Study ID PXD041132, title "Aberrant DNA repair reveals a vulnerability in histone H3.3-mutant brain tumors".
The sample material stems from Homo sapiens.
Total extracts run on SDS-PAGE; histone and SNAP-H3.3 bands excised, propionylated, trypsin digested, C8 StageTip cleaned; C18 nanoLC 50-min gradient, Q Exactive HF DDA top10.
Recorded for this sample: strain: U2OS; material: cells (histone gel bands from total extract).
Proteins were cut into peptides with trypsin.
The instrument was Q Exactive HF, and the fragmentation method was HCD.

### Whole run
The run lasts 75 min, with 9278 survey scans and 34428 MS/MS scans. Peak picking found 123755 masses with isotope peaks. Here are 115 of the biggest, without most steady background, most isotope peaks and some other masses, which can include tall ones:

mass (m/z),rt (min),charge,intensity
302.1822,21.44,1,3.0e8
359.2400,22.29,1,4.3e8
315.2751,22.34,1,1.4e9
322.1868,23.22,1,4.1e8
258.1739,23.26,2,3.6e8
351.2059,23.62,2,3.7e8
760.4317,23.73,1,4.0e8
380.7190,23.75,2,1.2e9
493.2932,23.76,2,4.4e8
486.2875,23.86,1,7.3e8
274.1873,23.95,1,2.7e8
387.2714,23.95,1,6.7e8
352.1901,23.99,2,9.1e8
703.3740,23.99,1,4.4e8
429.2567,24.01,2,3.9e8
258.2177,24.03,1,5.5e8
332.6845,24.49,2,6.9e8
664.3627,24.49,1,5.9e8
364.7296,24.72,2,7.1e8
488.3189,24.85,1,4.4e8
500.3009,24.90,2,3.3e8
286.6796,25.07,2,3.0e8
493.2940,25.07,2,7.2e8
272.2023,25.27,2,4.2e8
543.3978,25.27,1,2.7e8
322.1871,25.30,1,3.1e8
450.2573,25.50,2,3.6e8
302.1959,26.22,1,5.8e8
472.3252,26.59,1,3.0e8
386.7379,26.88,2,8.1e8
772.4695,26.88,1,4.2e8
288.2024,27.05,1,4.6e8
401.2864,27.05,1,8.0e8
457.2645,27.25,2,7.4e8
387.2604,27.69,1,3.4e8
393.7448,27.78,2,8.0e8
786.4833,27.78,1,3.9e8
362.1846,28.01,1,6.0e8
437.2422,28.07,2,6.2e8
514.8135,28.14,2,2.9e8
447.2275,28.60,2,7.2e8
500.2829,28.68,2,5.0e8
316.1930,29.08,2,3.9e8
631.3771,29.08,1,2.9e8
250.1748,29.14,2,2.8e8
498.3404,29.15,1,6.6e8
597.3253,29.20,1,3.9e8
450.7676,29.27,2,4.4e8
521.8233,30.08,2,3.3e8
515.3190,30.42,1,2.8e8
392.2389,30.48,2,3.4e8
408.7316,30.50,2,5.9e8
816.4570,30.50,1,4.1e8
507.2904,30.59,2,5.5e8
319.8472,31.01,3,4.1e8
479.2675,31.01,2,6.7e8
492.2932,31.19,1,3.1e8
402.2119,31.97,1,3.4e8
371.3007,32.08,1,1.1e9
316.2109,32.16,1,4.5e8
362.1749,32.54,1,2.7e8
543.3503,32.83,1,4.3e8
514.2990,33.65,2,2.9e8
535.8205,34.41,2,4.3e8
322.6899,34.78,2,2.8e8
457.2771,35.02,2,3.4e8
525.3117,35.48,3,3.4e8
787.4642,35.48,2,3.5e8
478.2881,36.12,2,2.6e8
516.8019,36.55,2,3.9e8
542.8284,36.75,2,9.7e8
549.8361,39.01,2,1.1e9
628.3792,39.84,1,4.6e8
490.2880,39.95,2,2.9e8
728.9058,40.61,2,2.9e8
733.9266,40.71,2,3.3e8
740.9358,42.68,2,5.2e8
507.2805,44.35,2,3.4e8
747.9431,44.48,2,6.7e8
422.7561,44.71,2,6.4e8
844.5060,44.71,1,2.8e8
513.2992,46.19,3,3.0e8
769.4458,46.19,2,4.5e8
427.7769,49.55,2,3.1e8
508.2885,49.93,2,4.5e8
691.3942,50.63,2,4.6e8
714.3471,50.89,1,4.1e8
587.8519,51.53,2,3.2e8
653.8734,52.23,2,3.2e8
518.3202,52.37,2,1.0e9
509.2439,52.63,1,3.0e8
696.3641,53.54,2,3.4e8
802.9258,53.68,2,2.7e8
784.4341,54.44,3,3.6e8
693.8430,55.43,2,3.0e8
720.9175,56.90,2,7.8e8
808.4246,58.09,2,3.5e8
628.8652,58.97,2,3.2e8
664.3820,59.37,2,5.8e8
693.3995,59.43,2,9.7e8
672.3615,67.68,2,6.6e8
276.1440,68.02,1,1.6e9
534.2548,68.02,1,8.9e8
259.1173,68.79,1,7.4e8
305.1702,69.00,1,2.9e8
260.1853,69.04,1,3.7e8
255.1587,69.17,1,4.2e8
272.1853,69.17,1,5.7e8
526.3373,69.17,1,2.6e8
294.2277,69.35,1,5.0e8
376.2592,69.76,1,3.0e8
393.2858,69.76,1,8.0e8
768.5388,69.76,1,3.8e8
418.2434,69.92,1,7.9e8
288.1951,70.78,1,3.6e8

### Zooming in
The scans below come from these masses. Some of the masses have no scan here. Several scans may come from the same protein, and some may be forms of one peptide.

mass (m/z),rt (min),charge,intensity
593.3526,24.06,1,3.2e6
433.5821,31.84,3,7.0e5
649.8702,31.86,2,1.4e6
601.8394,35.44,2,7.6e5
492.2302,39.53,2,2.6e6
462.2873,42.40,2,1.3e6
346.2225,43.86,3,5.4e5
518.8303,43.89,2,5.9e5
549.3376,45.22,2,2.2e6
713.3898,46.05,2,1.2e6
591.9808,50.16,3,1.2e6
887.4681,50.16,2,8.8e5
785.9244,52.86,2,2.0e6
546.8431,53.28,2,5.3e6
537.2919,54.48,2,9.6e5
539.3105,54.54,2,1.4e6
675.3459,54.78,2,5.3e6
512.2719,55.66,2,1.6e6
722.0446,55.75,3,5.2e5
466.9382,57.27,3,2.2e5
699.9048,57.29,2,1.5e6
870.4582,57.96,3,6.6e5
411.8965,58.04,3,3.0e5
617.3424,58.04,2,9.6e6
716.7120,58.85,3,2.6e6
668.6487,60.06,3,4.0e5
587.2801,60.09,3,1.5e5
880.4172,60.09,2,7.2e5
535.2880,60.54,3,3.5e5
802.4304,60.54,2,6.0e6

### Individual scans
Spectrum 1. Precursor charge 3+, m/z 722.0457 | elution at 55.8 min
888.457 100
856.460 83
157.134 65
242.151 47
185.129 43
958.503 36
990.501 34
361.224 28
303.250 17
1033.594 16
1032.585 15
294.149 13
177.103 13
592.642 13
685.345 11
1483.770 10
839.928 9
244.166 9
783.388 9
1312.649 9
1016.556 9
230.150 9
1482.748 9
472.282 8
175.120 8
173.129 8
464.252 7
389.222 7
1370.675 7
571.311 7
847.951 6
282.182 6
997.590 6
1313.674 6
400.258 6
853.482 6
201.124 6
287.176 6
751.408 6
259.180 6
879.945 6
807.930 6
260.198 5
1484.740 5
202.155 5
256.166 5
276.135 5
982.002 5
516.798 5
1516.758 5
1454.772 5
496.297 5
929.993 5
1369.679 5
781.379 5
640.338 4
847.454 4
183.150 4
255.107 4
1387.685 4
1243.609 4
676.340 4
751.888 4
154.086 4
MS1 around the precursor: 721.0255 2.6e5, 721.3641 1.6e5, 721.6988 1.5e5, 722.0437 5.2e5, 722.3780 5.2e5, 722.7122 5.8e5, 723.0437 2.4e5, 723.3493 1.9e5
Peaks accounted for: y2 +M[Oxidation]K = 294.15; y4 +GL = 464.25; y7 +STE = 781.38; y13++ = 783.39; y14++ +L = 839.93; y15++ +P = 888.46; y17++ +GF = 990.50; b2 +AL = 185.13; b3 +G = 242.15; b4 +F = 389.22; y2-CH4SO = 230.15; y4-CH4SO = 400.26; y6-H2O = 676.34; y14-CH4SO++ = 807.93; y15-CH4SO++ = 856.46; y15-NH3++ = 879.95; y17-CH4SO++ = 958.50; a2 = 157.13; a4 = 361.22; internal PK[Propionyl] = 282.18
Ranked matches:
1) ALGFPLERPK[Propionyl]SMSTEGLM[Oxidation]K (35%)
From: Citrate synthase, mitochondrial (CS, O75390), if the peptide is right

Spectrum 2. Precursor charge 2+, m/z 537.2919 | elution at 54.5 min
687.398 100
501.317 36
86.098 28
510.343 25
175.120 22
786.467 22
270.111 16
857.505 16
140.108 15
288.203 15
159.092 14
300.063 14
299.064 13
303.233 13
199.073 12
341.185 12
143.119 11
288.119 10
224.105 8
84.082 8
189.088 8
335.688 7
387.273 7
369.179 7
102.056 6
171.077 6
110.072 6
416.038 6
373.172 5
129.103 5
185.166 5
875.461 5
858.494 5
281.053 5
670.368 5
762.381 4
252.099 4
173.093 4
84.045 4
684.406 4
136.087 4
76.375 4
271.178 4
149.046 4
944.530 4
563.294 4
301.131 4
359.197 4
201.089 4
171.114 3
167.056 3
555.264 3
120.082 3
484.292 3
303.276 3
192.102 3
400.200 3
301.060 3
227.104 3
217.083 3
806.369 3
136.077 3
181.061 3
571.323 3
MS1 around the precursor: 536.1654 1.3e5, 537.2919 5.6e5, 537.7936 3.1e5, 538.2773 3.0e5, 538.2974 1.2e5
Peaks accounted for: y1 +R = 175.12; y2 +L = 288.20; y3 +V = 387.27; y4 +N = 501.32; y5 +W = 687.40; y6 +V = 786.47; y7 +A = 857.51; y8 +S = 944.53; b2 +ES = 217.08; b3 +A = 288.12; y2-NH3 = 271.18; y4-NH3 = 484.29; y5-NH3 = 670.37; y5-NH3++ = 335.69; b2-H2O = 199.07; b3-H2O = 270.11; b4-H2O = 369.18; b5-H2O = 555.26; a1 = 102.06; a2 = 189.09; internal AV-CO = 143.12; internal AV = 171.11; internal WN = 301.13; internal VWN = 400.20; imm. E-H2O = 84.05; imm. L/I = 86.10; imm. W = 159.09
Ranked matches:
1) ESAVWNVLR (99%)
From: Necdin (NDN, Q99608)

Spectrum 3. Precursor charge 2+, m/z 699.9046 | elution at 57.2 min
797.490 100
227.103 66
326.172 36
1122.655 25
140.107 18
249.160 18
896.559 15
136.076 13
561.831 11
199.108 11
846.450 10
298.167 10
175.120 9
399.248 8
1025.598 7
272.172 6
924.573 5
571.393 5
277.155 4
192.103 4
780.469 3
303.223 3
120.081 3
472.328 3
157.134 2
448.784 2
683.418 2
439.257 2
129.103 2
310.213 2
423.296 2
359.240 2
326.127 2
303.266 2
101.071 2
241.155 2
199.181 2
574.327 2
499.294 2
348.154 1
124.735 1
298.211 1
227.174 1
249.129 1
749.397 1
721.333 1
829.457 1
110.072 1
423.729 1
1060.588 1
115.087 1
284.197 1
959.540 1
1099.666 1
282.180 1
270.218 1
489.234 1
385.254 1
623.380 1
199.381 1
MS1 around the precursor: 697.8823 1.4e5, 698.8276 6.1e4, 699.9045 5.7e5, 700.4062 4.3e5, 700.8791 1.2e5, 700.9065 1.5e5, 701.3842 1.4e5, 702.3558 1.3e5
Peaks accounted for: y1 +R = 175.12; y2 +K[Propionyl] = 359.24; y3 +L = 472.33; y4 +V = 571.39; y6 +PE = 797.49; y6++ = 399.25; y7 +V = 896.56; y7++ = 448.78; y8 +E = 1025.60; y9 +P = 1122.66; y9++ = 561.83; b2 +LY = 277.16; y5-NH3 = 683.42; y6-NH3 = 780.47; a2 = 249.16; internal PE-CO = 199.11; internal PE = 227.10; internal LK[Propionyl]-CO = 270.22; internal LK[Propionyl] = 298.21; internal PEV = 326.17; internal PEVL = 439.26; internal YPEV = 489.23; internal PEVLK[Propionyl] = 623.38; imm. Y = 136.08
Ranked matches:
1) LYPEVPEVLK[Propionyl]R (90%)
From: Magnesium-dependent phosphatase 1 (MDP1, Q86V88)

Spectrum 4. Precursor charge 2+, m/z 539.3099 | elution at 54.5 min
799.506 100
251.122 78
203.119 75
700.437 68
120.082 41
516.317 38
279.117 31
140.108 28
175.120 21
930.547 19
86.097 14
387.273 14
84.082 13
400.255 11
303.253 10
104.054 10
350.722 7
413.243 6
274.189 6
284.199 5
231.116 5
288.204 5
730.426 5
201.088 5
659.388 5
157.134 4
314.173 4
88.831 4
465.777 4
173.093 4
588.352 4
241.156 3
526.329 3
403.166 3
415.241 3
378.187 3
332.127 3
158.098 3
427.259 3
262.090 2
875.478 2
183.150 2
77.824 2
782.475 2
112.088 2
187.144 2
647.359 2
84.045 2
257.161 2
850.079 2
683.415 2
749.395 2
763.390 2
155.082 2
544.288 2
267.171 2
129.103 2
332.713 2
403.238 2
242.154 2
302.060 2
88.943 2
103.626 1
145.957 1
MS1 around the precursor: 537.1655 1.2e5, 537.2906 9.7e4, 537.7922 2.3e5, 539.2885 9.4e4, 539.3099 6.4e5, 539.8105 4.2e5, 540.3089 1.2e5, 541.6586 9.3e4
Peaks accounted for: y1 +R = 175.12; y2 +V = 274.19; y3 +I = 387.27; y4 +E = 516.32; y5 +K[Propionyl] = 700.44; y5++ = 350.72; y6 +V = 799.51; y6++ = 400.26; y7 +M = 930.55; y7++ = 465.78; b2 +FM = 279.12; b3 +V = 378.19; y2-NH3 = 257.16; y5-NH3 = 683.42; y6-NH3 = 782.48; a2 = 251.12; internal MV = 231.12; internal VK[Propionyl] = 284.20; internal K[Propionyl]E = 314.17; internal VK[Propionyl]E = 413.24; internal MVK[Propionyl] = 415.24; internal K[Propionyl]EI = 427.26; internal VK[Propionyl]EI = 526.33; imm. E-H2O = 84.05; imm. L/I = 86.10; imm. M = 104.05; imm. R-NH3 = 112.09; imm. F = 120.08
Ranked matches:
1) FMVK[Propionyl]EIVR (90%)
From: 45 kDa calcium-binding protein (SDF4, Q9BRK5)

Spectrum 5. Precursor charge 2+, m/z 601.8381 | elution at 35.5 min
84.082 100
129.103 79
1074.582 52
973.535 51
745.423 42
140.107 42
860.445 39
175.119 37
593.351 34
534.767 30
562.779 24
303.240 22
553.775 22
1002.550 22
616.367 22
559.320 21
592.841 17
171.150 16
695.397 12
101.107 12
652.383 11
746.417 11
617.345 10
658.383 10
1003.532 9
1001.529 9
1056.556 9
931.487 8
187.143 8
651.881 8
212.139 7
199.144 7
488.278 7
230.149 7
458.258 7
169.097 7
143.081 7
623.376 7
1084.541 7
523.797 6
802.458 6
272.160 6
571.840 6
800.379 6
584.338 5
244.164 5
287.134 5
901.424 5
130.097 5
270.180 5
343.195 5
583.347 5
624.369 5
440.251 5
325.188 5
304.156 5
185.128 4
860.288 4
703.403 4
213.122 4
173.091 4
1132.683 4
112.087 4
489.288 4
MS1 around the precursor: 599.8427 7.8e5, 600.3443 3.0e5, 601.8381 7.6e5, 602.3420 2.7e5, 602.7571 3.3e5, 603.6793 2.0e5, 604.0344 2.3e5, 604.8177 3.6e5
Peaks accounted for: y1 +R = 175.12; y2 +E = 304.16; y3 +K[Propionyl] = 488.28; y4 +A = 559.32; y5 +V = 658.38; y6 +S = 745.42; y7 +D = 860.45; y8 +L = 973.54; y9 +T = 1074.58; b2 +KT = 230.15; b4 +LD = 458.26; y2-NH3 = 287.13; y9-H2O = 1056.56; b2-H2O = 212.14; b2-NH3 = 213.12; b4-H2O = 440.25; a1 = 101.11; precursor-H2O++ = 592.84; imm. K-NH3 = 84.08; imm. R-NH3 = 112.09
Ranked matches:
1) KTLDSVAK[Propionyl]ER (90%)
From: Prelamin-A/C (LMNA, P02545)

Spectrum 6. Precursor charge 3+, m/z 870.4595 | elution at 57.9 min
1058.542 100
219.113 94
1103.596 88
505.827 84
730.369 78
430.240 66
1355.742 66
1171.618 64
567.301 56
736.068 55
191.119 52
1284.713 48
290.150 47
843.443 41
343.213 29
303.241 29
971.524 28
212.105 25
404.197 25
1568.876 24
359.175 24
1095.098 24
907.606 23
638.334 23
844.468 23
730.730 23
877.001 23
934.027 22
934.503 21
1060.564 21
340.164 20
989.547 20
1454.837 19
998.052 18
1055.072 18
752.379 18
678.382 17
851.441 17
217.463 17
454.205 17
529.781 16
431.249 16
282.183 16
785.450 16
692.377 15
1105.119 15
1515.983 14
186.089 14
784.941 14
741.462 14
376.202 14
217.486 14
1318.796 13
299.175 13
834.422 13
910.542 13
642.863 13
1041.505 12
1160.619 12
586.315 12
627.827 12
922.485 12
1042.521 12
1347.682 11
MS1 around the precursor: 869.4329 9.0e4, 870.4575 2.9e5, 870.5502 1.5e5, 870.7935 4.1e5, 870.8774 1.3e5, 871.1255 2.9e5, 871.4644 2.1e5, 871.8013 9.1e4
Peaks accounted for: y3 +PAR = 343.21; y4 +S = 430.24; y5 +H = 567.30; y6 +Y = 730.37; y7 +L = 843.44; y8 +Q = 971.52; y9 +S = 1058.54; y9++ = 529.78; y10 +L = 1171.62; y10++ = 586.32; y11 +L = 1284.71; y11++ = 642.86; y12 +A = 1355.74; y12++ = 678.38; y13 +V = 1454.84; y14 +N = 1568.88; y14++ = 784.94; y15++ +K[Propionyl] = 877.00; y16++ +N = 934.03; y17++ +Q = 998.05; y18++ +N = 1055.07; y19++ +P = 1103.60; y20++ +N = 1160.62; b2 +FA = 219.11; b3 +A = 290.15; b4 +N = 404.20; b9 = 1041.51; b11++ +NV = 627.83; y17-NH3++ = 989.55; y19-NH3++ = 1095.10; a2 = 191.12; a4 = 376.20; internal AN = 186.09; internal NP = 212.11; internal NK[Propionyl] = 299.18; internal PNQ = 340.16; internal NPNQ = 454.21; internal PNQNK[Propionyl] = 638.33; internal PNQNK[Propionyl]N = 752.38
Ranked matches:
1) FAANPNQNK[Propionyl]NVALLSQLYHSPAR (90%)
From: ELAV-like protein 1 (ELAVL1, Q15717)

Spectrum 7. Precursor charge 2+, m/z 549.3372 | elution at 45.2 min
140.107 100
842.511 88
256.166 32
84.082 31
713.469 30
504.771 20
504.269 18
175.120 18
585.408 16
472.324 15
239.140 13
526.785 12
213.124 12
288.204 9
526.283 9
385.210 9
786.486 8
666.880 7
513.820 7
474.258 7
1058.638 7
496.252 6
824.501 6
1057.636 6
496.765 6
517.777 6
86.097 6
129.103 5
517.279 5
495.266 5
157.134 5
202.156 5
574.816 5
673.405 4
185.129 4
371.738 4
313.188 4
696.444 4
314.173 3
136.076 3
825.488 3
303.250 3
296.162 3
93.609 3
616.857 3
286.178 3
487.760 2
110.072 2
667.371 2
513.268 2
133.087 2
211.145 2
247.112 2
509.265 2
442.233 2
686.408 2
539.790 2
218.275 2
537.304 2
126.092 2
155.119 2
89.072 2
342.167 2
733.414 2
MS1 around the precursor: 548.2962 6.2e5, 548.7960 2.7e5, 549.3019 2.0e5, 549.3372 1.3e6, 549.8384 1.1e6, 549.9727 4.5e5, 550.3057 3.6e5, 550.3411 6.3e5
Peaks accounted for: y1 +R = 175.12; y2 +I = 288.20; y3 +K[Propionyl] = 472.32; y4 +L = 585.41; y5 +Q = 713.47; y6 +E = 842.51; y7++ +K[Propionyl] = 513.82; b2 +AK[Propionyl] = 256.17; b3 +E = 385.21; b4 +Q = 513.27; y5-NH3 = 696.44; y6-H2O = 824.50; y6-NH3 = 825.49; b2-NH3 = 239.14; internal K[Propionyl]E-CO = 286.18; internal K[Propionyl]E-H2O = 296.16; internal K[Propionyl]E = 314.17; internal K[Propionyl]EQ = 442.23; imm. L/I = 86.10
Ranked matches:
1) AK[Propionyl]EQLK[Propionyl]IR (90%)
From: FUN14 domain-containing protein 2 (FUNDC2, Q9BWH2)

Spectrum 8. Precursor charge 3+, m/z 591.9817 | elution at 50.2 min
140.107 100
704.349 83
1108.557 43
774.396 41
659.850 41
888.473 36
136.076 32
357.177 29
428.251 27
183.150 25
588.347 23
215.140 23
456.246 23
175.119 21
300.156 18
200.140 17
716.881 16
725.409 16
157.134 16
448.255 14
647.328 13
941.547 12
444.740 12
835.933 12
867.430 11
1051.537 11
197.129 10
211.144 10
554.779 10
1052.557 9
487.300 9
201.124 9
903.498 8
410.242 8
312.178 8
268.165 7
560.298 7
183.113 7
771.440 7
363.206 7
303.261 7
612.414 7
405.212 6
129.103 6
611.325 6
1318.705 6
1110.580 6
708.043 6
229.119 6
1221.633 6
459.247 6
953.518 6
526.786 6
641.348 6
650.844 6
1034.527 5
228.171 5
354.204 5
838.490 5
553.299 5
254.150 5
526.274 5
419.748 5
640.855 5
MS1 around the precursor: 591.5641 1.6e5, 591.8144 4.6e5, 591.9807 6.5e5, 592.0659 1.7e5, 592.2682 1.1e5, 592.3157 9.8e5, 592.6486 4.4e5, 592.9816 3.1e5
Peaks accounted for: y1 +R = 175.12; y2 +H = 312.18; y3 +F = 459.25; y4 +T = 560.30; y5 +S = 647.33; y6 +G = 704.35; y7 +K[Propionyl] = 888.47; y7++ = 444.74; y8 +Y = 1051.54; y8++ = 526.27; y9 +G = 1108.56; y9++ = 554.78; y10 +I = 1221.63; y10++ = 611.33; y11 +P = 1318.71; y11++ = 659.85; b2 +K[Propionyl]D = 300.16; b3 +G = 357.18; b4 +V = 456.25; b5 +P = 553.30; y11-H2O++ = 650.84; b10-NH3 = 1110.58; a1 = 157.13; a4 = 428.25; internal PI-CO = 183.15; internal VP = 197.13; internal PI = 211.14; internal GVP = 254.15; internal PIG = 268.17; internal GYK[Propionyl] = 405.21; imm. Y = 136.08
Ranked matches:
1) K[Propionyl]DGVPIGYK[Propionyl]GSTFHR (85%)
From: Peptidyl-prolyl cis-trans isomerase H (PPIH, O43447)

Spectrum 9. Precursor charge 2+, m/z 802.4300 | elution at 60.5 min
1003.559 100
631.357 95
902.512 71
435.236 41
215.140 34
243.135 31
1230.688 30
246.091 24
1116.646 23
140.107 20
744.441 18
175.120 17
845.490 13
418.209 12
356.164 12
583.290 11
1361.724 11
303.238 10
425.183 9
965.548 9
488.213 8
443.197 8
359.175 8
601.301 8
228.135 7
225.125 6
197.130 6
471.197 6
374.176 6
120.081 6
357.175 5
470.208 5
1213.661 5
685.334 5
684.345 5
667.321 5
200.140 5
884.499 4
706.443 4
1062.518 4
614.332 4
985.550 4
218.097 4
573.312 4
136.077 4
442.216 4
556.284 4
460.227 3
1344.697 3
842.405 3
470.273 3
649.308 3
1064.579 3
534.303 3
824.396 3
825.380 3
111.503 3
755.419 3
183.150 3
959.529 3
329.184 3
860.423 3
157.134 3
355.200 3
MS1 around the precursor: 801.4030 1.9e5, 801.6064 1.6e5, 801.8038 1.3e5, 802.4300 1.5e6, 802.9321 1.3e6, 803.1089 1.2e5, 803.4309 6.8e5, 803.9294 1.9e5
Peaks accounted for: y1 +R = 175.12; y3 +PY = 435.24; y4 +V = 534.30; y5 +P = 631.36; y6 +I = 744.44; y7 +T = 845.49; y8 +G = 902.51; y9 +T = 1003.56; y10 +L = 1116.65; y11 +N = 1230.69; y12 +M = 1361.72; b2 +EL = 243.14; b3 +M = 374.18; b4 +N = 488.21; b5 +L = 601.30; b8 +TGT = 860.42; y3-NH3 = 418.21; y5-NH3 = 614.33; y8-H2O = 884.50; y9-H2O = 985.55; y11-NH3 = 1213.66; y12-NH3 = 1344.70; b2-H2O = 225.13; b3-H2O = 356.16; b4-H2O = 470.21; b4-NH3 = 471.20; b5-H2O = 583.29; b6-H2O = 684.35; b8-H2O = 842.41; a2 = 215.14; a4 = 460.23; a5 = 573.31; internal PV = 197.13; internal NL-CO = 200.14; internal MN-CO = 218.10; internal NL = 228.14; internal MN = 246.09; internal NLT = 329.18; internal LMN = 359.18; imm. Y = 136.08
Ranked matches:
1) ELMNLTGTIPVPYR (99%)
From: Tumor susceptibility gene 101 protein (TSG101, Q99816)

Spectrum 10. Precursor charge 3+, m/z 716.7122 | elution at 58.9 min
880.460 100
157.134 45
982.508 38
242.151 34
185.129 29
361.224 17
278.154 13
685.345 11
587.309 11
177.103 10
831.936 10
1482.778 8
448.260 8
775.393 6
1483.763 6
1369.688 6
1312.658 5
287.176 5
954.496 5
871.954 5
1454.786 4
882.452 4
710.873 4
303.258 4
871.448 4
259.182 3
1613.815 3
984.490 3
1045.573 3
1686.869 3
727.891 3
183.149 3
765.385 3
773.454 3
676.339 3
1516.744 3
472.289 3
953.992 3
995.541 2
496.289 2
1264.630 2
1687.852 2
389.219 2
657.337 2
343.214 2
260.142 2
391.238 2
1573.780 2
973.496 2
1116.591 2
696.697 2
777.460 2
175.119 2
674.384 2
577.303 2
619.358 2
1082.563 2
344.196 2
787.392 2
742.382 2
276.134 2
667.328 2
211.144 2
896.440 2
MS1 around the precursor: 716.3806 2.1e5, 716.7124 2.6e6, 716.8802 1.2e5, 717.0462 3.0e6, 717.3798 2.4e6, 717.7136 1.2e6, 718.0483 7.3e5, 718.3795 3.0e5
Peaks accounted for: y2 +MK = 278.15; y3 +L = 391.24; y4 +G = 448.26; y5 +E = 577.30; y7 +ST = 765.39; y11 = 1264.63; y12++ +R = 710.87; y13++ +E = 775.39; y14++ +L = 831.94; y15++ +P = 880.46; y16++ +F = 953.99; y17++ +G = 982.51; b2 +AL = 185.13; b3 +G = 242.15; b4 +F = 389.22; y2-H2O = 260.14; y15-H2O++ = 871.45; y15-NH3++ = 871.95; y17-H2O++ = 973.50; a2 = 157.13; a4 = 361.22; internal PL-CO = 183.15; internal PL = 211.14; internal PLER = 496.29; internal PLERPK[Propionyl] = 777.46; y16++ M+1 = 954.50
Ranked matches:
1) ALGFPLERPK[Propionyl]SMSTEGLMK (85%)
From: Citrate synthase, mitochondrial (CS, O75390)

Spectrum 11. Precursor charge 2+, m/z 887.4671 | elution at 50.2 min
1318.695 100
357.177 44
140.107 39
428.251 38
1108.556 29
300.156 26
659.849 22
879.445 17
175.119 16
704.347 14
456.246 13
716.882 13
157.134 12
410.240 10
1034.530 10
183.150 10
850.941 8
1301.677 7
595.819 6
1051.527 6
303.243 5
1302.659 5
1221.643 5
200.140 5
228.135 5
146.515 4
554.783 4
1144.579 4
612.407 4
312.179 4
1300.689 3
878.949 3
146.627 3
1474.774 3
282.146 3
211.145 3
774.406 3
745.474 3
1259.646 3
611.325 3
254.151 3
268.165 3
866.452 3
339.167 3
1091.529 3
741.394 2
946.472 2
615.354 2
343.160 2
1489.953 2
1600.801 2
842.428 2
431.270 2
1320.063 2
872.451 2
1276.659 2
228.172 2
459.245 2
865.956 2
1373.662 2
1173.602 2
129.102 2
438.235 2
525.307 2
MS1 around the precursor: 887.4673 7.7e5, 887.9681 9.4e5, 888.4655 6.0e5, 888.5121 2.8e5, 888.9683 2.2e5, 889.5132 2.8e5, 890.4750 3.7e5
Same neutral mass as scan 8, in a different charge state and at about the same time. Recurring here: that scan's y6, y8, y9, y9++, y10, y10++, y11 and y11++.
Peaks accounted for: y1 +R = 175.12; y2 +H = 312.18; y3 +F = 459.25; y6 +GST = 704.35; y8 +YK[Propionyl] = 1051.53; y9 +G = 1108.56; y9++ = 554.78; y10 +I = 1221.64; y10++ = 611.33; y11 +P = 1318.70; y11++ = 659.85; y13 +GV = 1474.77; b2 +K[Propionyl]D = 300.16; b3 +G = 357.18; b4 +V = 456.25; y9-NH3 = 1091.53; y11-H2O = 1300.69; y11-NH3 = 1301.68; b2-H2O = 282.15; b3-H2O = 339.17; b4-H2O = 438.24; a1 = 157.13; a4 = 428.25; precursor-NH3++ = 878.95; internal PI-CO = 183.15; internal PI = 211.15; internal GVP = 254.15; internal PIG = 268.17; internal PIGYK[Propionyl] = 615.35
Ranked matches:
1) K[Propionyl]DGVPIGYK[Propionyl]GSTFHR (90%)
From: Peptidyl-prolyl cis-trans isomerase H (PPIH, O43447)

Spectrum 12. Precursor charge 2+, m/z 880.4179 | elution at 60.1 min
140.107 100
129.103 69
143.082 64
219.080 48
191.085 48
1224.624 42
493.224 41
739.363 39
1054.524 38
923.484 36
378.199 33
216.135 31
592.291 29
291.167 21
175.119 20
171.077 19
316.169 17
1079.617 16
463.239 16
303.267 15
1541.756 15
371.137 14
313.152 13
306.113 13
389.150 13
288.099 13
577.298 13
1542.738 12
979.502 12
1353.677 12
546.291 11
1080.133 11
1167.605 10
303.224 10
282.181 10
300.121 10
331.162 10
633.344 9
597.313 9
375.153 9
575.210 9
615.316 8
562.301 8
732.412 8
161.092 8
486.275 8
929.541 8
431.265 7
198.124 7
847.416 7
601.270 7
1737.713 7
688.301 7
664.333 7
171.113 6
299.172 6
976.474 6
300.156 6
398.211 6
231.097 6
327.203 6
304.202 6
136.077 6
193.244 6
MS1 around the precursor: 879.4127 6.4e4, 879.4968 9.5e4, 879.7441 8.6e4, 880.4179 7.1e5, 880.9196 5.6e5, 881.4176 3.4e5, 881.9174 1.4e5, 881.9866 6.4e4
Peaks accounted for: y3 +KSG = 291.17; y4 +S = 378.20; y5 +D = 493.22; y6 +V = 592.29; y7 +F = 739.36; y8 +K[Propionyl] = 923.48; y9 +M = 1054.52; y10 +L = 1167.61; y11 +G = 1224.62; y12 +E = 1353.68; y14 +ST = 1541.76; b2 +SM = 219.08; b3 +S = 306.11; b3-H2O = 288.10; b4-H2O = 389.15; b6-H2O = 575.21; b7-H2O = 688.30; a2 = 191.09; internal GL = 171.11; internal SK-H2O = 198.12; internal SK = 216.14; internal TE = 231.10; internal EGL = 300.16; internal DSK-H2O = 313.15; internal MK[Propionyl] = 316.17; internal DSK = 331.16; internal STEG = 375.15; internal K[Propionyl]FV = 431.27; internal MK[Propionyl]F = 463.24; internal GLMK[Propionyl] = 486.28; internal K[Propionyl]FVD = 546.29
Ranked matches:
1) SMSTEGLMK[Propionyl]FVDSKSG (90%)
From: Citrate synthase, mitochondrial (CS, O75390)

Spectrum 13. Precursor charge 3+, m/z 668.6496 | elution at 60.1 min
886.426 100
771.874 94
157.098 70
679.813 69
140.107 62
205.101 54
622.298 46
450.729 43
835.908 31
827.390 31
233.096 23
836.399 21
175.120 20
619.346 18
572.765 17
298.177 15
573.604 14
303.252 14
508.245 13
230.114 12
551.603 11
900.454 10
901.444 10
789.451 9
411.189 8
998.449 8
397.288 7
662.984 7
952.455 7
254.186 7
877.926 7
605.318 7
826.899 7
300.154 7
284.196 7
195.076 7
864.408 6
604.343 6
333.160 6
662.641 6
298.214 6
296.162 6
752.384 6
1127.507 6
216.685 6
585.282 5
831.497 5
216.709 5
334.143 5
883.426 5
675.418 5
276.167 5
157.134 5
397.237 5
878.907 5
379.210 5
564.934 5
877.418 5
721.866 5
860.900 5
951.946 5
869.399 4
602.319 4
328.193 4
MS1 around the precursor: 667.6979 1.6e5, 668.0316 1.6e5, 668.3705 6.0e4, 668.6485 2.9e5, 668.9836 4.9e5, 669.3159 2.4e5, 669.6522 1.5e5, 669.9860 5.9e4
Peaks accounted for: y1 +R = 175.12; y3 +FG = 379.21; y7 = 900.45; y7++ = 450.73; y8++ +D = 508.25; y9++ +E = 572.77; y10++ +V = 622.30; y11++ +D = 679.81; y12++ +K[Propionyl] = 771.87; y13++ +Q = 835.91; y14++ +T = 886.43; y15++ +M = 951.95; b2 +TM = 233.10; b3 +T = 334.14; y5-NH3 = 605.32; y6-NH3 = 752.38; y7-NH3 = 883.43; y8-NH3 = 998.45; y9-NH3 = 1127.51; y13-H2O++ = 826.90; y13-NH3++ = 827.39; y14-H2O++ = 877.42; a2 = 205.10; precursor-H2O+++ = 662.64; internal TQ = 230.11; internal K[Propionyl]D = 300.15; y14-H2O++ M+1 = 877.93; y15++ M+1 = 952.46
Ranked matches:
1) TMTQK[Propionyl]DVEDMFSRFGR (90%)
From: ELAV-like protein 1 (ELAVL1, Q15717)

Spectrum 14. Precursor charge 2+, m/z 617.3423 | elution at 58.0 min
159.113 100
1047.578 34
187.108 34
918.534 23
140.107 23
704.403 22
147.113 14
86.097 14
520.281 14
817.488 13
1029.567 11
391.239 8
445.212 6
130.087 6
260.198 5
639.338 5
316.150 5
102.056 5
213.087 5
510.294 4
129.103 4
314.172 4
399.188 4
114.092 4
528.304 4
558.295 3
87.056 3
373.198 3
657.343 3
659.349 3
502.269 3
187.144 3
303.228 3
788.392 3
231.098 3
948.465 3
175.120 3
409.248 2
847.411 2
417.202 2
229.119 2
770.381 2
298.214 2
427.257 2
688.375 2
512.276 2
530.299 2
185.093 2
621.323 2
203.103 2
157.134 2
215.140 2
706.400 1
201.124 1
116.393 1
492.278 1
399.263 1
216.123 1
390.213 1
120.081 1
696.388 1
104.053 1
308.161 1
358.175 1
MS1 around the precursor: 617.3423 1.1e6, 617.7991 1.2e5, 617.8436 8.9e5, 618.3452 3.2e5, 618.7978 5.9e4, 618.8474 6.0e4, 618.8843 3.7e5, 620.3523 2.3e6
Peaks accounted for: y1 +K = 147.11; y2 +I = 260.20; y3 +M = 391.24; y4 +E = 520.28; y5 +K[Propionyl] = 704.40; y6 +L = 817.49; y6++ = 409.25; y7 +T = 918.53; y8 +E = 1047.58; b2 +SV = 187.11; b3 +E = 316.15; b4 +T = 417.20; y1-H2O = 129.10; y1-NH3 = 130.09; y4-H2O = 502.27; y8-H2O = 1029.57; b4-H2O = 399.19; b5-H2O = 512.28; b6-H2O = 696.39; a2 = 159.11; internal TL-CO = 187.14; internal VE-CO = 201.12; internal ET-CO = 203.10; internal ET-H2O = 213.09; internal TL = 215.14; internal VE = 229.12; internal ET = 231.10; internal LK[Propionyl] = 298.21; internal K[Propionyl]E = 314.17; internal TLK[Propionyl] = 399.26; internal LK[Propionyl]E = 427.26; internal K[Propionyl]EM = 445.21; internal ETLK[Propionyl] = 528.30; internal LK[Propionyl]EM = 558.30; imm. L/I = 86.10; imm. E = 102.06; imm. M = 104.05
Ranked matches:
1) SVETLK[Propionyl]EMIK (90%)
From: Pyruvate kinase PKM (PKM, P14618)

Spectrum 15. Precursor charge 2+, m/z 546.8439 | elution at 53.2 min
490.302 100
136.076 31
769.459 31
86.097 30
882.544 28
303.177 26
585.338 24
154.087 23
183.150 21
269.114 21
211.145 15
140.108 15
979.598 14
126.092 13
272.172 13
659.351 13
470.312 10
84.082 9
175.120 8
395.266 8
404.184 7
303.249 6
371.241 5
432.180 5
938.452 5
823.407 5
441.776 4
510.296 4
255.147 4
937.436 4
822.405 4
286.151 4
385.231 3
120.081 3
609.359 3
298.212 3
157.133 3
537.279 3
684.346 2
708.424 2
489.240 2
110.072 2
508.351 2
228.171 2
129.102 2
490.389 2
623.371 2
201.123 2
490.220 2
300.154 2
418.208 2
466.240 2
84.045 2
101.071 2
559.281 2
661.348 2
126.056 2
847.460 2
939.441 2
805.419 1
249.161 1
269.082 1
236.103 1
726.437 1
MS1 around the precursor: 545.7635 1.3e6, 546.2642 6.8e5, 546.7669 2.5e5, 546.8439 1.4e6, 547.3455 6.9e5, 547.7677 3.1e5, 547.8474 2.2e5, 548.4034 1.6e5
Peaks accounted for: y1 +R = 175.12; y2 +P = 272.17; y3 +V = 371.24; y4 +V = 470.31; y5 +D = 585.34; y6 +K[Propionyl] = 769.46; y6++ = 385.23; y7 +L = 882.54; y7++ = 441.78; y8 +P = 979.60; y8++ = 490.30; b2 +IP = 211.15; b4 +LK[Propionyl] = 508.35; y2-NH3 = 255.15; a2 = 183.15; internal LK[Propionyl] = 298.21; internal K[Propionyl]D = 300.15; internal PLK[Propionyl] = 395.27; internal PLK[Propionyl]D = 510.30; internal PLK[Propionyl]DV = 609.36; imm. L/I = 86.10
Ranked matches:
1) IPLK[Propionyl]DVVPR (90%)
From: Tyrosine-protein kinase CSK (CSK, P41240)

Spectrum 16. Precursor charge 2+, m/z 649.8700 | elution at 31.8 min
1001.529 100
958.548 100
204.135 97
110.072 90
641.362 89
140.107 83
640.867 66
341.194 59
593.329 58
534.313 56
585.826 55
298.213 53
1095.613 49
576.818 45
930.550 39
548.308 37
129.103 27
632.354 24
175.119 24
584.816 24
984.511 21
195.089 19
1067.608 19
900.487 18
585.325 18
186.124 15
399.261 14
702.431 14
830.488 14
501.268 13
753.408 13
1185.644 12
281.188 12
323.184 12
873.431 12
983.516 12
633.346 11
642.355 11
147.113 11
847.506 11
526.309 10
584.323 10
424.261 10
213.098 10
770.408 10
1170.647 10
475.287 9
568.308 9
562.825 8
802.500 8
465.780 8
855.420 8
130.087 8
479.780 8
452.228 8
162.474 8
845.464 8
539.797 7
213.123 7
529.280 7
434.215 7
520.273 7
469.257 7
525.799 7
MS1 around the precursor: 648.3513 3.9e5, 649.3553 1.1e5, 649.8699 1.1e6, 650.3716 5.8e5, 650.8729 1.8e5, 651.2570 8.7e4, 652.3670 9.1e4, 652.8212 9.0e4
Peaks accounted for: y1 +K = 147.11; y2 +G = 204.14; y3 +H = 341.19; y4 +Q = 469.26; y6 +RQ = 753.41; y7 +F = 900.49; y8 +T = 1001.53; y8++ = 501.27; y9 +K[Propionyl] = 1185.64; y9++ = 593.33; b2 +IK[Propionyl] = 298.21; b3 +T = 399.26; b5 +FR = 702.43; b6 +Q = 830.49; b7 +Q = 958.55; b7++ = 479.78; b8 +H = 1095.61; b8++ = 548.31; b9++ +G = 576.82; y1-H2O = 129.10; y1-NH3 = 130.09; y2-H2O = 186.12; y3-H2O = 323.18; y4-NH3 = 452.23; y8-H2O = 983.52; y8-NH3 = 984.51; y9-H2O++ = 584.32; y9-NH3++ = 584.82; b2-NH3 = 281.19; b8-NH3++ = 539.80; b9-NH3++ = 568.31; a6 = 802.50; a7 = 930.55; a8 = 1067.61; precursor-H2O++ = 640.87; precursor-NH3++ = 641.36; internal HG = 195.09; imm. H = 110.07
Ranked matches:
1) IK[Propionyl]TFRQQHGK (90%)
From: Citrate synthase, mitochondrial (CS, O75390)

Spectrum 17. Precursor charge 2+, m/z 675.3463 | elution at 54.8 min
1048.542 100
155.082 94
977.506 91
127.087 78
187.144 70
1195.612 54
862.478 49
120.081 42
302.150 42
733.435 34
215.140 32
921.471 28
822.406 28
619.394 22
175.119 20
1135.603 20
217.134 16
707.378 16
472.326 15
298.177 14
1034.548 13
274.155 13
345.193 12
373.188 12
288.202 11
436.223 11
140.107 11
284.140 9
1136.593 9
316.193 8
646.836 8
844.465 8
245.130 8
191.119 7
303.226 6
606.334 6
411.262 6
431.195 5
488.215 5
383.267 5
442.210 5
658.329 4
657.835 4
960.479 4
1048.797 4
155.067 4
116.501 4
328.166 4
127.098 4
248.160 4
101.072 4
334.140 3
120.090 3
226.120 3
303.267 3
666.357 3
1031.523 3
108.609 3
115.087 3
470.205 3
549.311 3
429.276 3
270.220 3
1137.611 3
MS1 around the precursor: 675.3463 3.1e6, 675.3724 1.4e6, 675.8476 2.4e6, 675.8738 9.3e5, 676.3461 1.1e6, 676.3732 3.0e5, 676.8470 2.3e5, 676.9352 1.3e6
Peaks accounted for: y1 +R = 175.12; y2 +L = 288.20; y3 +K[Propionyl] = 472.33; y4 +F = 619.39; y5 +N = 733.44; y6 +E = 862.48; y7 +D = 977.51; y8 +A = 1048.54; y9 +F = 1195.61; y10++ +P = 646.84; b2 +GP = 155.08; b3 +F = 302.15; b4 +A = 373.19; b5 +D = 488.22; y6-H2O = 844.47; y7-NH3 = 960.48; y8-NH3 = 1031.52; b3-H2O = 284.14; b5-H2O = 470.21; a2 = 127.09; a3 = 274.16; a4 = 345.19; internal PF-CO = 217.13; internal PF = 245.13; internal FAD = 334.14; internal PFAD = 431.20; imm. F = 120.08
Ranked matches:
1) GPFADENFK[Propionyl]LR (90%)
From: Peptidyl-prolyl cis-trans isomerase H (PPIH, O43447)

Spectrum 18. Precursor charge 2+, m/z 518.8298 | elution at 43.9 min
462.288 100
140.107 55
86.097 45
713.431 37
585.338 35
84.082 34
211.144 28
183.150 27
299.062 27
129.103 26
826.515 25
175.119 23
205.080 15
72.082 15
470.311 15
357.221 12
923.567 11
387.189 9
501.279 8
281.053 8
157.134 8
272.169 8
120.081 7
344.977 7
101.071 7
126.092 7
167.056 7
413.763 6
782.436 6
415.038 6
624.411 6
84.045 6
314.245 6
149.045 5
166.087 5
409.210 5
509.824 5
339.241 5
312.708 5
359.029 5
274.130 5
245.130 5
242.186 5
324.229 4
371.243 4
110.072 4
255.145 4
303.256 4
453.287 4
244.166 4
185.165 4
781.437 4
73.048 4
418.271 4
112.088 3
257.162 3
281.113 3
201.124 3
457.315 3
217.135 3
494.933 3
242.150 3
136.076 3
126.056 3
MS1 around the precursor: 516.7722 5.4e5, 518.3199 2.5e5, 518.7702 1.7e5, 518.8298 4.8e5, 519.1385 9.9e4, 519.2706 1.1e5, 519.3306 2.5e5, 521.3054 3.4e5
Relative to scan 15, the neutral mass is about 56.03 Da lighter. The peaks in common include that scan's b2, y1, y2, y3, y4 and y5. Moved by the same mass, divided by the ion's charge: that scan's y6 to 713.43, y6++ to 357.22, y7 to 826.52, y7++ to 413.76, y8 to 923.57.
Peaks accounted for: y1 +R = 175.12; y2 +P = 272.17; y3 +V = 371.24; y4 +V = 470.31; y5 +D = 585.34; y6 +K = 713.43; y6++ = 357.22; y7 +L = 826.52; y7++ = 413.76; y8 +P = 923.57; y8++ = 462.29; b2 +IP = 211.14; b3 +L = 324.23; y2-NH3 = 255.15; y4-NH3 = 453.29; a2 = 183.15; precursor-H2O++ = 509.82; internal LK = 242.19; internal PLK = 339.24; imm. V = 72.08; imm. K-NH3 = 84.08; imm. L/I = 86.10; imm. R-NH3 = 112.09
Ranked matches:
1) IPLKDVVPR (99%)
From: Tyrosine-protein kinase CSK (CSK, P41240)

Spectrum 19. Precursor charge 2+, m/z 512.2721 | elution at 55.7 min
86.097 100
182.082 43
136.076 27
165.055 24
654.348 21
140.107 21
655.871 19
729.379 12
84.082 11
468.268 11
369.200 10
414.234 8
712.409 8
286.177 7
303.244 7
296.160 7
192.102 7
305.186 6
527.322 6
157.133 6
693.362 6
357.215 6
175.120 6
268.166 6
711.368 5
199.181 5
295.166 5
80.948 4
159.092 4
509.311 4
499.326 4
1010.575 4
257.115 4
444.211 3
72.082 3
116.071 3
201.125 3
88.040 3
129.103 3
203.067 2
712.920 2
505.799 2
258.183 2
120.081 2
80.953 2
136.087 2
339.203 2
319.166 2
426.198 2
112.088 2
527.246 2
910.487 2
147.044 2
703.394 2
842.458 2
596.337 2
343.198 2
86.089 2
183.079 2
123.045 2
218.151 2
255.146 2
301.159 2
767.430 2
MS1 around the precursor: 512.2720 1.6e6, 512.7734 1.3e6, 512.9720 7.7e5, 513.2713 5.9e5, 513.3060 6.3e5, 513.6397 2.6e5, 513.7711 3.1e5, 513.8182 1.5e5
Peaks accounted for: y1 +Y = 182.08; y2 +L = 295.17; b2 +K[Propionyl]T = 286.18; b3 +A = 357.22; b4 +G = 414.23; b5 +L = 527.32; b7 +SD = 729.38; b8 +L = 842.46; b2-H2O = 268.17; b3-H2O = 339.20; b5-H2O = 509.31; b6-H2O = 596.34; b7-H2O = 711.37; a1 = 157.13; a2 = 258.18; a5 = 499.33; internal LS = 201.13; internal SD = 203.07; internal TAGL = 343.20; imm. L/I = 86.10; imm. D = 88.04; imm. Y = 136.08
Ranked matches:
1) K[Propionyl]TAGLSDLY (65%)
2) [Propionyl]-KTAGLSDLY (20%)
From: Tumor susceptibility gene 101 protein (TSG101, Q99816)

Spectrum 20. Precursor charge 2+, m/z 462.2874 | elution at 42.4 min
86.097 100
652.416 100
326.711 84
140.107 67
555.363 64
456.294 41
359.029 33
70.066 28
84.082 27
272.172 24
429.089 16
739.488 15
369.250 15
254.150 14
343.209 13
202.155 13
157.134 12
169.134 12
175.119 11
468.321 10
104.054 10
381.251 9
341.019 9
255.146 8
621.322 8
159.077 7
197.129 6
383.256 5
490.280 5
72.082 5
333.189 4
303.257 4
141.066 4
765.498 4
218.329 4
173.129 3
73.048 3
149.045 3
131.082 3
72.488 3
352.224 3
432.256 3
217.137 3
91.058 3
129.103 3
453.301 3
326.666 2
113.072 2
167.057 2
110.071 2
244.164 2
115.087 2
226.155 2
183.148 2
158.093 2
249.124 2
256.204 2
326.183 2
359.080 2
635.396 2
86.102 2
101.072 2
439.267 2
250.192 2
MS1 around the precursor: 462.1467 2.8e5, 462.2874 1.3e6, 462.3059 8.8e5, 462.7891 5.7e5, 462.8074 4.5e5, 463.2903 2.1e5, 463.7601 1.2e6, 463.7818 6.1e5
Peaks accounted for: y1 +R = 175.12; y2 +P = 272.17; y3 +K[Propionyl] = 456.29; y4 +V = 555.36; y5 +P = 652.42; y6 +L = 765.50; y6++ = 383.26; b2 +AS = 159.08; y1-NH3 = 158.09; y2-NH3 = 255.15; y3-NH3 = 439.27; b2-H2O = 141.07; b3-H2O = 254.15; a2 = 131.08; a3 = 244.16; internal PV-CO = 169.13; internal PV = 197.13; internal PVK[Propionyl] = 381.25; imm. P = 70.07; imm. V = 72.08; imm. L/I = 86.10
Ranked matches:
1) ASLPVK[Propionyl]PR (90%)
From: Ras association domain-containing protein 7 (RASSF7, Q02833)

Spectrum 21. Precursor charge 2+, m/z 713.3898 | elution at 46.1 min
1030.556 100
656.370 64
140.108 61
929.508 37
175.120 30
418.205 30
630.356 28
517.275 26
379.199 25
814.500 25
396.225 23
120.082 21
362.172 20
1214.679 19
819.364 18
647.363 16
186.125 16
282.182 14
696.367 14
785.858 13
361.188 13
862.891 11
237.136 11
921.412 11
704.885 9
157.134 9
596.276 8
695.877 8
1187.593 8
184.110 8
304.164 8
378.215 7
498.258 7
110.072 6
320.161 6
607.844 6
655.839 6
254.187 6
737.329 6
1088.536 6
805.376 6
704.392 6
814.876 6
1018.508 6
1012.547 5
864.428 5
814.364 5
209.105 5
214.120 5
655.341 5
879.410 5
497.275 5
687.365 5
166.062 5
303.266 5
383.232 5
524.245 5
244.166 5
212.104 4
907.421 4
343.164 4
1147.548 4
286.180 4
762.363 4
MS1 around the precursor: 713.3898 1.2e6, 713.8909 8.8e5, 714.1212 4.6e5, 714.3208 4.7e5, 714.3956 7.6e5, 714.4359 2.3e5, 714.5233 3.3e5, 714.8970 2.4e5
Peaks accounted for: y1 +R = 175.12; y2 +E = 304.16; y3 +N = 418.21; y4 +V = 517.28; y5 +L = 630.36; y7 +DK[Propionyl] = 929.51; y8 +T = 1030.56; y9 +K[Propionyl] = 1214.68; y9++ = 607.84; y10++ +P = 656.37; b2 +NP = 212.10; b3 +K[Propionyl] = 396.23; b4 +T = 497.28; y8-H2O = 1012.55; y10-H2O++ = 647.36; b3-H2O = 378.22; b3-NH3 = 379.20; a2 = 184.11; precursor-H2O++ = 704.39; precursor-NH3++ = 704.89; internal VN-CO = 186.13; internal VN = 214.12; internal PK[Propionyl]-CO = 254.19; internal PK[Propionyl] = 282.18; internal VNE = 343.16; internal PK[Propionyl]T = 383.23; internal PK[Propionyl]TD = 498.26
Ranked matches:
1) NPK[Propionyl]TDK[Propionyl]LVNER (90%)
From: Sodium/potassium-transporting ATPase subunit alpha-1 (ATP1A1, P05023)

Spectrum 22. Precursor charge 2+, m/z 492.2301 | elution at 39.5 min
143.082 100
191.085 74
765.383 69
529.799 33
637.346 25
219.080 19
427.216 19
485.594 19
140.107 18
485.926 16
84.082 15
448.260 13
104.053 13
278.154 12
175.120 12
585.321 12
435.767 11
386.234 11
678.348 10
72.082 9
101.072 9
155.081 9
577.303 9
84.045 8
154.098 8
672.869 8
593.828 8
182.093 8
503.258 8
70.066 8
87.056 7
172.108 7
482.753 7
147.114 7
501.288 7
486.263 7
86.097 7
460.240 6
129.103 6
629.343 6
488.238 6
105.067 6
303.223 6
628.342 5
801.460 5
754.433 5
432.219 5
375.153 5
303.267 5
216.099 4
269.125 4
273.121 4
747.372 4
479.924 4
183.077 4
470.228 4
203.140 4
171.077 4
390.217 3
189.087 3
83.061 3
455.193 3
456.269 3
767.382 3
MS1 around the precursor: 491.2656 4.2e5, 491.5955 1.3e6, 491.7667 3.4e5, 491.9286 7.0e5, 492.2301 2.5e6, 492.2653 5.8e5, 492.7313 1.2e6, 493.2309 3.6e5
Relative to scan 12, the neutral mass is about 776.38 Da lighter. The peaks in common include scan 12's b2. Shifted by that mass: that scan's y8 to 147.11 (y1 here), y9 to 278.15 (y2 here), y11 to 448.26 (y4 here), y12 to 577.30 (y5 here), y14 to 765.38 (y7 here).
Peaks accounted for: y1 +K = 147.11; y2 +M = 278.15; y4 +GL = 448.26; y5 +E = 577.30; y6 +T = 678.35; y7 +S = 765.38; b2 +SM = 219.08; y1-H2O = 129.10; y7-H2O = 747.37; a2 = 191.09; internal STEG = 375.15; imm. E-H2O = 84.05; imm. K-NH3 = 84.08; imm. L/I = 86.10; imm. M = 104.05
Ranked matches:
1) SMSTEGLMK (99%)
From: Citrate synthase, mitochondrial (CS, O75390)

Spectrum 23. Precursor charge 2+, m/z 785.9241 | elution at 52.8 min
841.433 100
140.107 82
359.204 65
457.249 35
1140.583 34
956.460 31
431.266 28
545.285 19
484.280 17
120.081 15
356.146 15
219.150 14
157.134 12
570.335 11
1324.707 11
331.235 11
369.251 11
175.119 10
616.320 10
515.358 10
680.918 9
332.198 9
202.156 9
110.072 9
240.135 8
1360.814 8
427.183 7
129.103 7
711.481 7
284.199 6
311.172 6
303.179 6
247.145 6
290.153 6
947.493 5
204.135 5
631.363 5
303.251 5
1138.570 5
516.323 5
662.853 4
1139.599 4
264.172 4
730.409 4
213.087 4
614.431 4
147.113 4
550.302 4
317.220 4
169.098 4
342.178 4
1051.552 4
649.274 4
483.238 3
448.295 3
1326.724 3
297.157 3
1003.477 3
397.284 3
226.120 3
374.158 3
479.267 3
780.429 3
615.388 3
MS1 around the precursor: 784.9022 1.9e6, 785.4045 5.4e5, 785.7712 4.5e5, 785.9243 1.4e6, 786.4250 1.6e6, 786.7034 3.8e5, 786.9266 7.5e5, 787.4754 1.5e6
Peaks accounted for: y1 +R = 175.12; y3 +PS = 359.20; y4 +W = 545.29; y5 +A = 616.32; y7 +PQ = 841.43; y8 +D = 956.46; y9 +K[Propionyl] = 1140.58; y10 +K[Propionyl] = 1324.71; y10++ = 662.85; b2 +VF = 247.15; b3 +K[Propionyl] = 431.27; b4 +K[Propionyl] = 615.39; b5 +D = 730.41; y3-NH3 = 342.18; a2 = 219.15; internal DP = 213.09; internal PQ = 226.12; internal PQA = 297.16; internal FK[Propionyl] = 332.20; internal K[Propionyl]K[Propionyl] = 369.25; internal PQAW = 483.24; internal K[Propionyl]K[Propionyl]D = 484.28; internal FK[Propionyl]K[Propionyl] = 516.32; imm. F = 120.08
Ranked matches:
1) VFK[Propionyl]K[Propionyl]DPQAWPSR (90%)
From: Necdin (NDN, Q99608)

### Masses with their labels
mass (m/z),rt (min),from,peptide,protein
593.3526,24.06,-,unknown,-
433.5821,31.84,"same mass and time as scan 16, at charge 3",IK[Propionyl]TFRQQHGK,CS
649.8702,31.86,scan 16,IK[Propionyl]TFRQQHGK,CS
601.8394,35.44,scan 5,KTLDSVAK[Propionyl]ER,LMNA
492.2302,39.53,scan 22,SMSTEGLMK,CS
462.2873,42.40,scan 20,ASLPVK[Propionyl]PR,RASSF7
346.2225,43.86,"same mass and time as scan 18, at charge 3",IPLKDVVPR,CSK
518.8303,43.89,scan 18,IPLKDVVPR,CSK
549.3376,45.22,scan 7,AK[Propionyl]EQLK[Propionyl]IR,FUNDC2
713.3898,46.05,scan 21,NPK[Propionyl]TDK[Propionyl]LVNER,ATP1A1
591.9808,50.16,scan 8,K[Propionyl]DGVPIGYK[Propionyl]GSTFHR,PPIH
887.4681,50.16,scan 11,K[Propionyl]DGVPIGYK[Propionyl]GSTFHR,PPIH
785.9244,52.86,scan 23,VFK[Propionyl]K[Propionyl]DPQAWPSR,NDN
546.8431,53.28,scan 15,IPLK[Propionyl]DVVPR,CSK
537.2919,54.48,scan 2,ESAVWNVLR,NDN
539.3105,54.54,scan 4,FMVK[Propionyl]EIVR,SDF4
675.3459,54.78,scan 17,GPFADENFK[Propionyl]LR,PPIH
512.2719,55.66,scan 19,K[Propionyl]TAGLSDLY (site uncertain),TSG101
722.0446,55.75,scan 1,ALGFPLERPK[Propionyl]SMSTEGLM[Oxidation]K (only a guess),"CS, if the peptide is right"
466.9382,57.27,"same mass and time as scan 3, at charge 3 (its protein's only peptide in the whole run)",LYPEVPEVLK[Propionyl]R,MDP1 (rests on one peptide)
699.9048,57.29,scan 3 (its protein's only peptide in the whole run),LYPEVPEVLK[Propionyl]R,MDP1 (rests on one peptide)
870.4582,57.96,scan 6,FAANPNQNK[Propionyl]NVALLSQLYHSPAR,ELAVL1
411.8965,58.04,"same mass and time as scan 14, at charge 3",SVETLK[Propionyl]EMIK,PKM
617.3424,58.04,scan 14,SVETLK[Propionyl]EMIK,PKM
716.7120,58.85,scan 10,ALGFPLERPK[Propionyl]SMSTEGLMK,CS
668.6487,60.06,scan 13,TMTQK[Propionyl]DVEDMFSRFGR,ELAVL1
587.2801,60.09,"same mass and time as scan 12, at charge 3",SMSTEGLMK[Propionyl]FVDSKSG,CS
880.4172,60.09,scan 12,SMSTEGLMK[Propionyl]FVDSKSG,CS
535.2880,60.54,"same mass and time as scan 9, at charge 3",ELMNLTGTIPVPYR,TSG101
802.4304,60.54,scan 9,ELMNLTGTIPVPYR,TSG101

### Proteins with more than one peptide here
- Scans 2 and 23: 2 peptides of Necdin (NDN, Q99608). These scans cover residues 207-215 and 282-293 of its 321 residues.
- Scans 6 and 13: 2 peptides of ELAV-like protein 1 (ELAVL1, Q15717). These scans cover residues 116-131 and 183-205 of its 326 residues.
- Scans 8, 11 and 17: 2 peptides of Peptidyl-prolyl cis-trans isomerase H (PPIH, O43447). These scans cover residues 53-67 and 93-103 of its 177 residues.
- Scans 9 and 19: 2 peptides of Tumor susceptibility gene 101 protein (TSG101, Q99816). These scans cover residues 51-64 and 382-390 of its 390 residues.
- Scans 10, 12, 16 and 22: 4 peptides of Citrate synthase, mitochondrial (CS, O75390). These scans cover residues 48-57 and 441-466 of its 466 residues. Scan 1 may belong here too.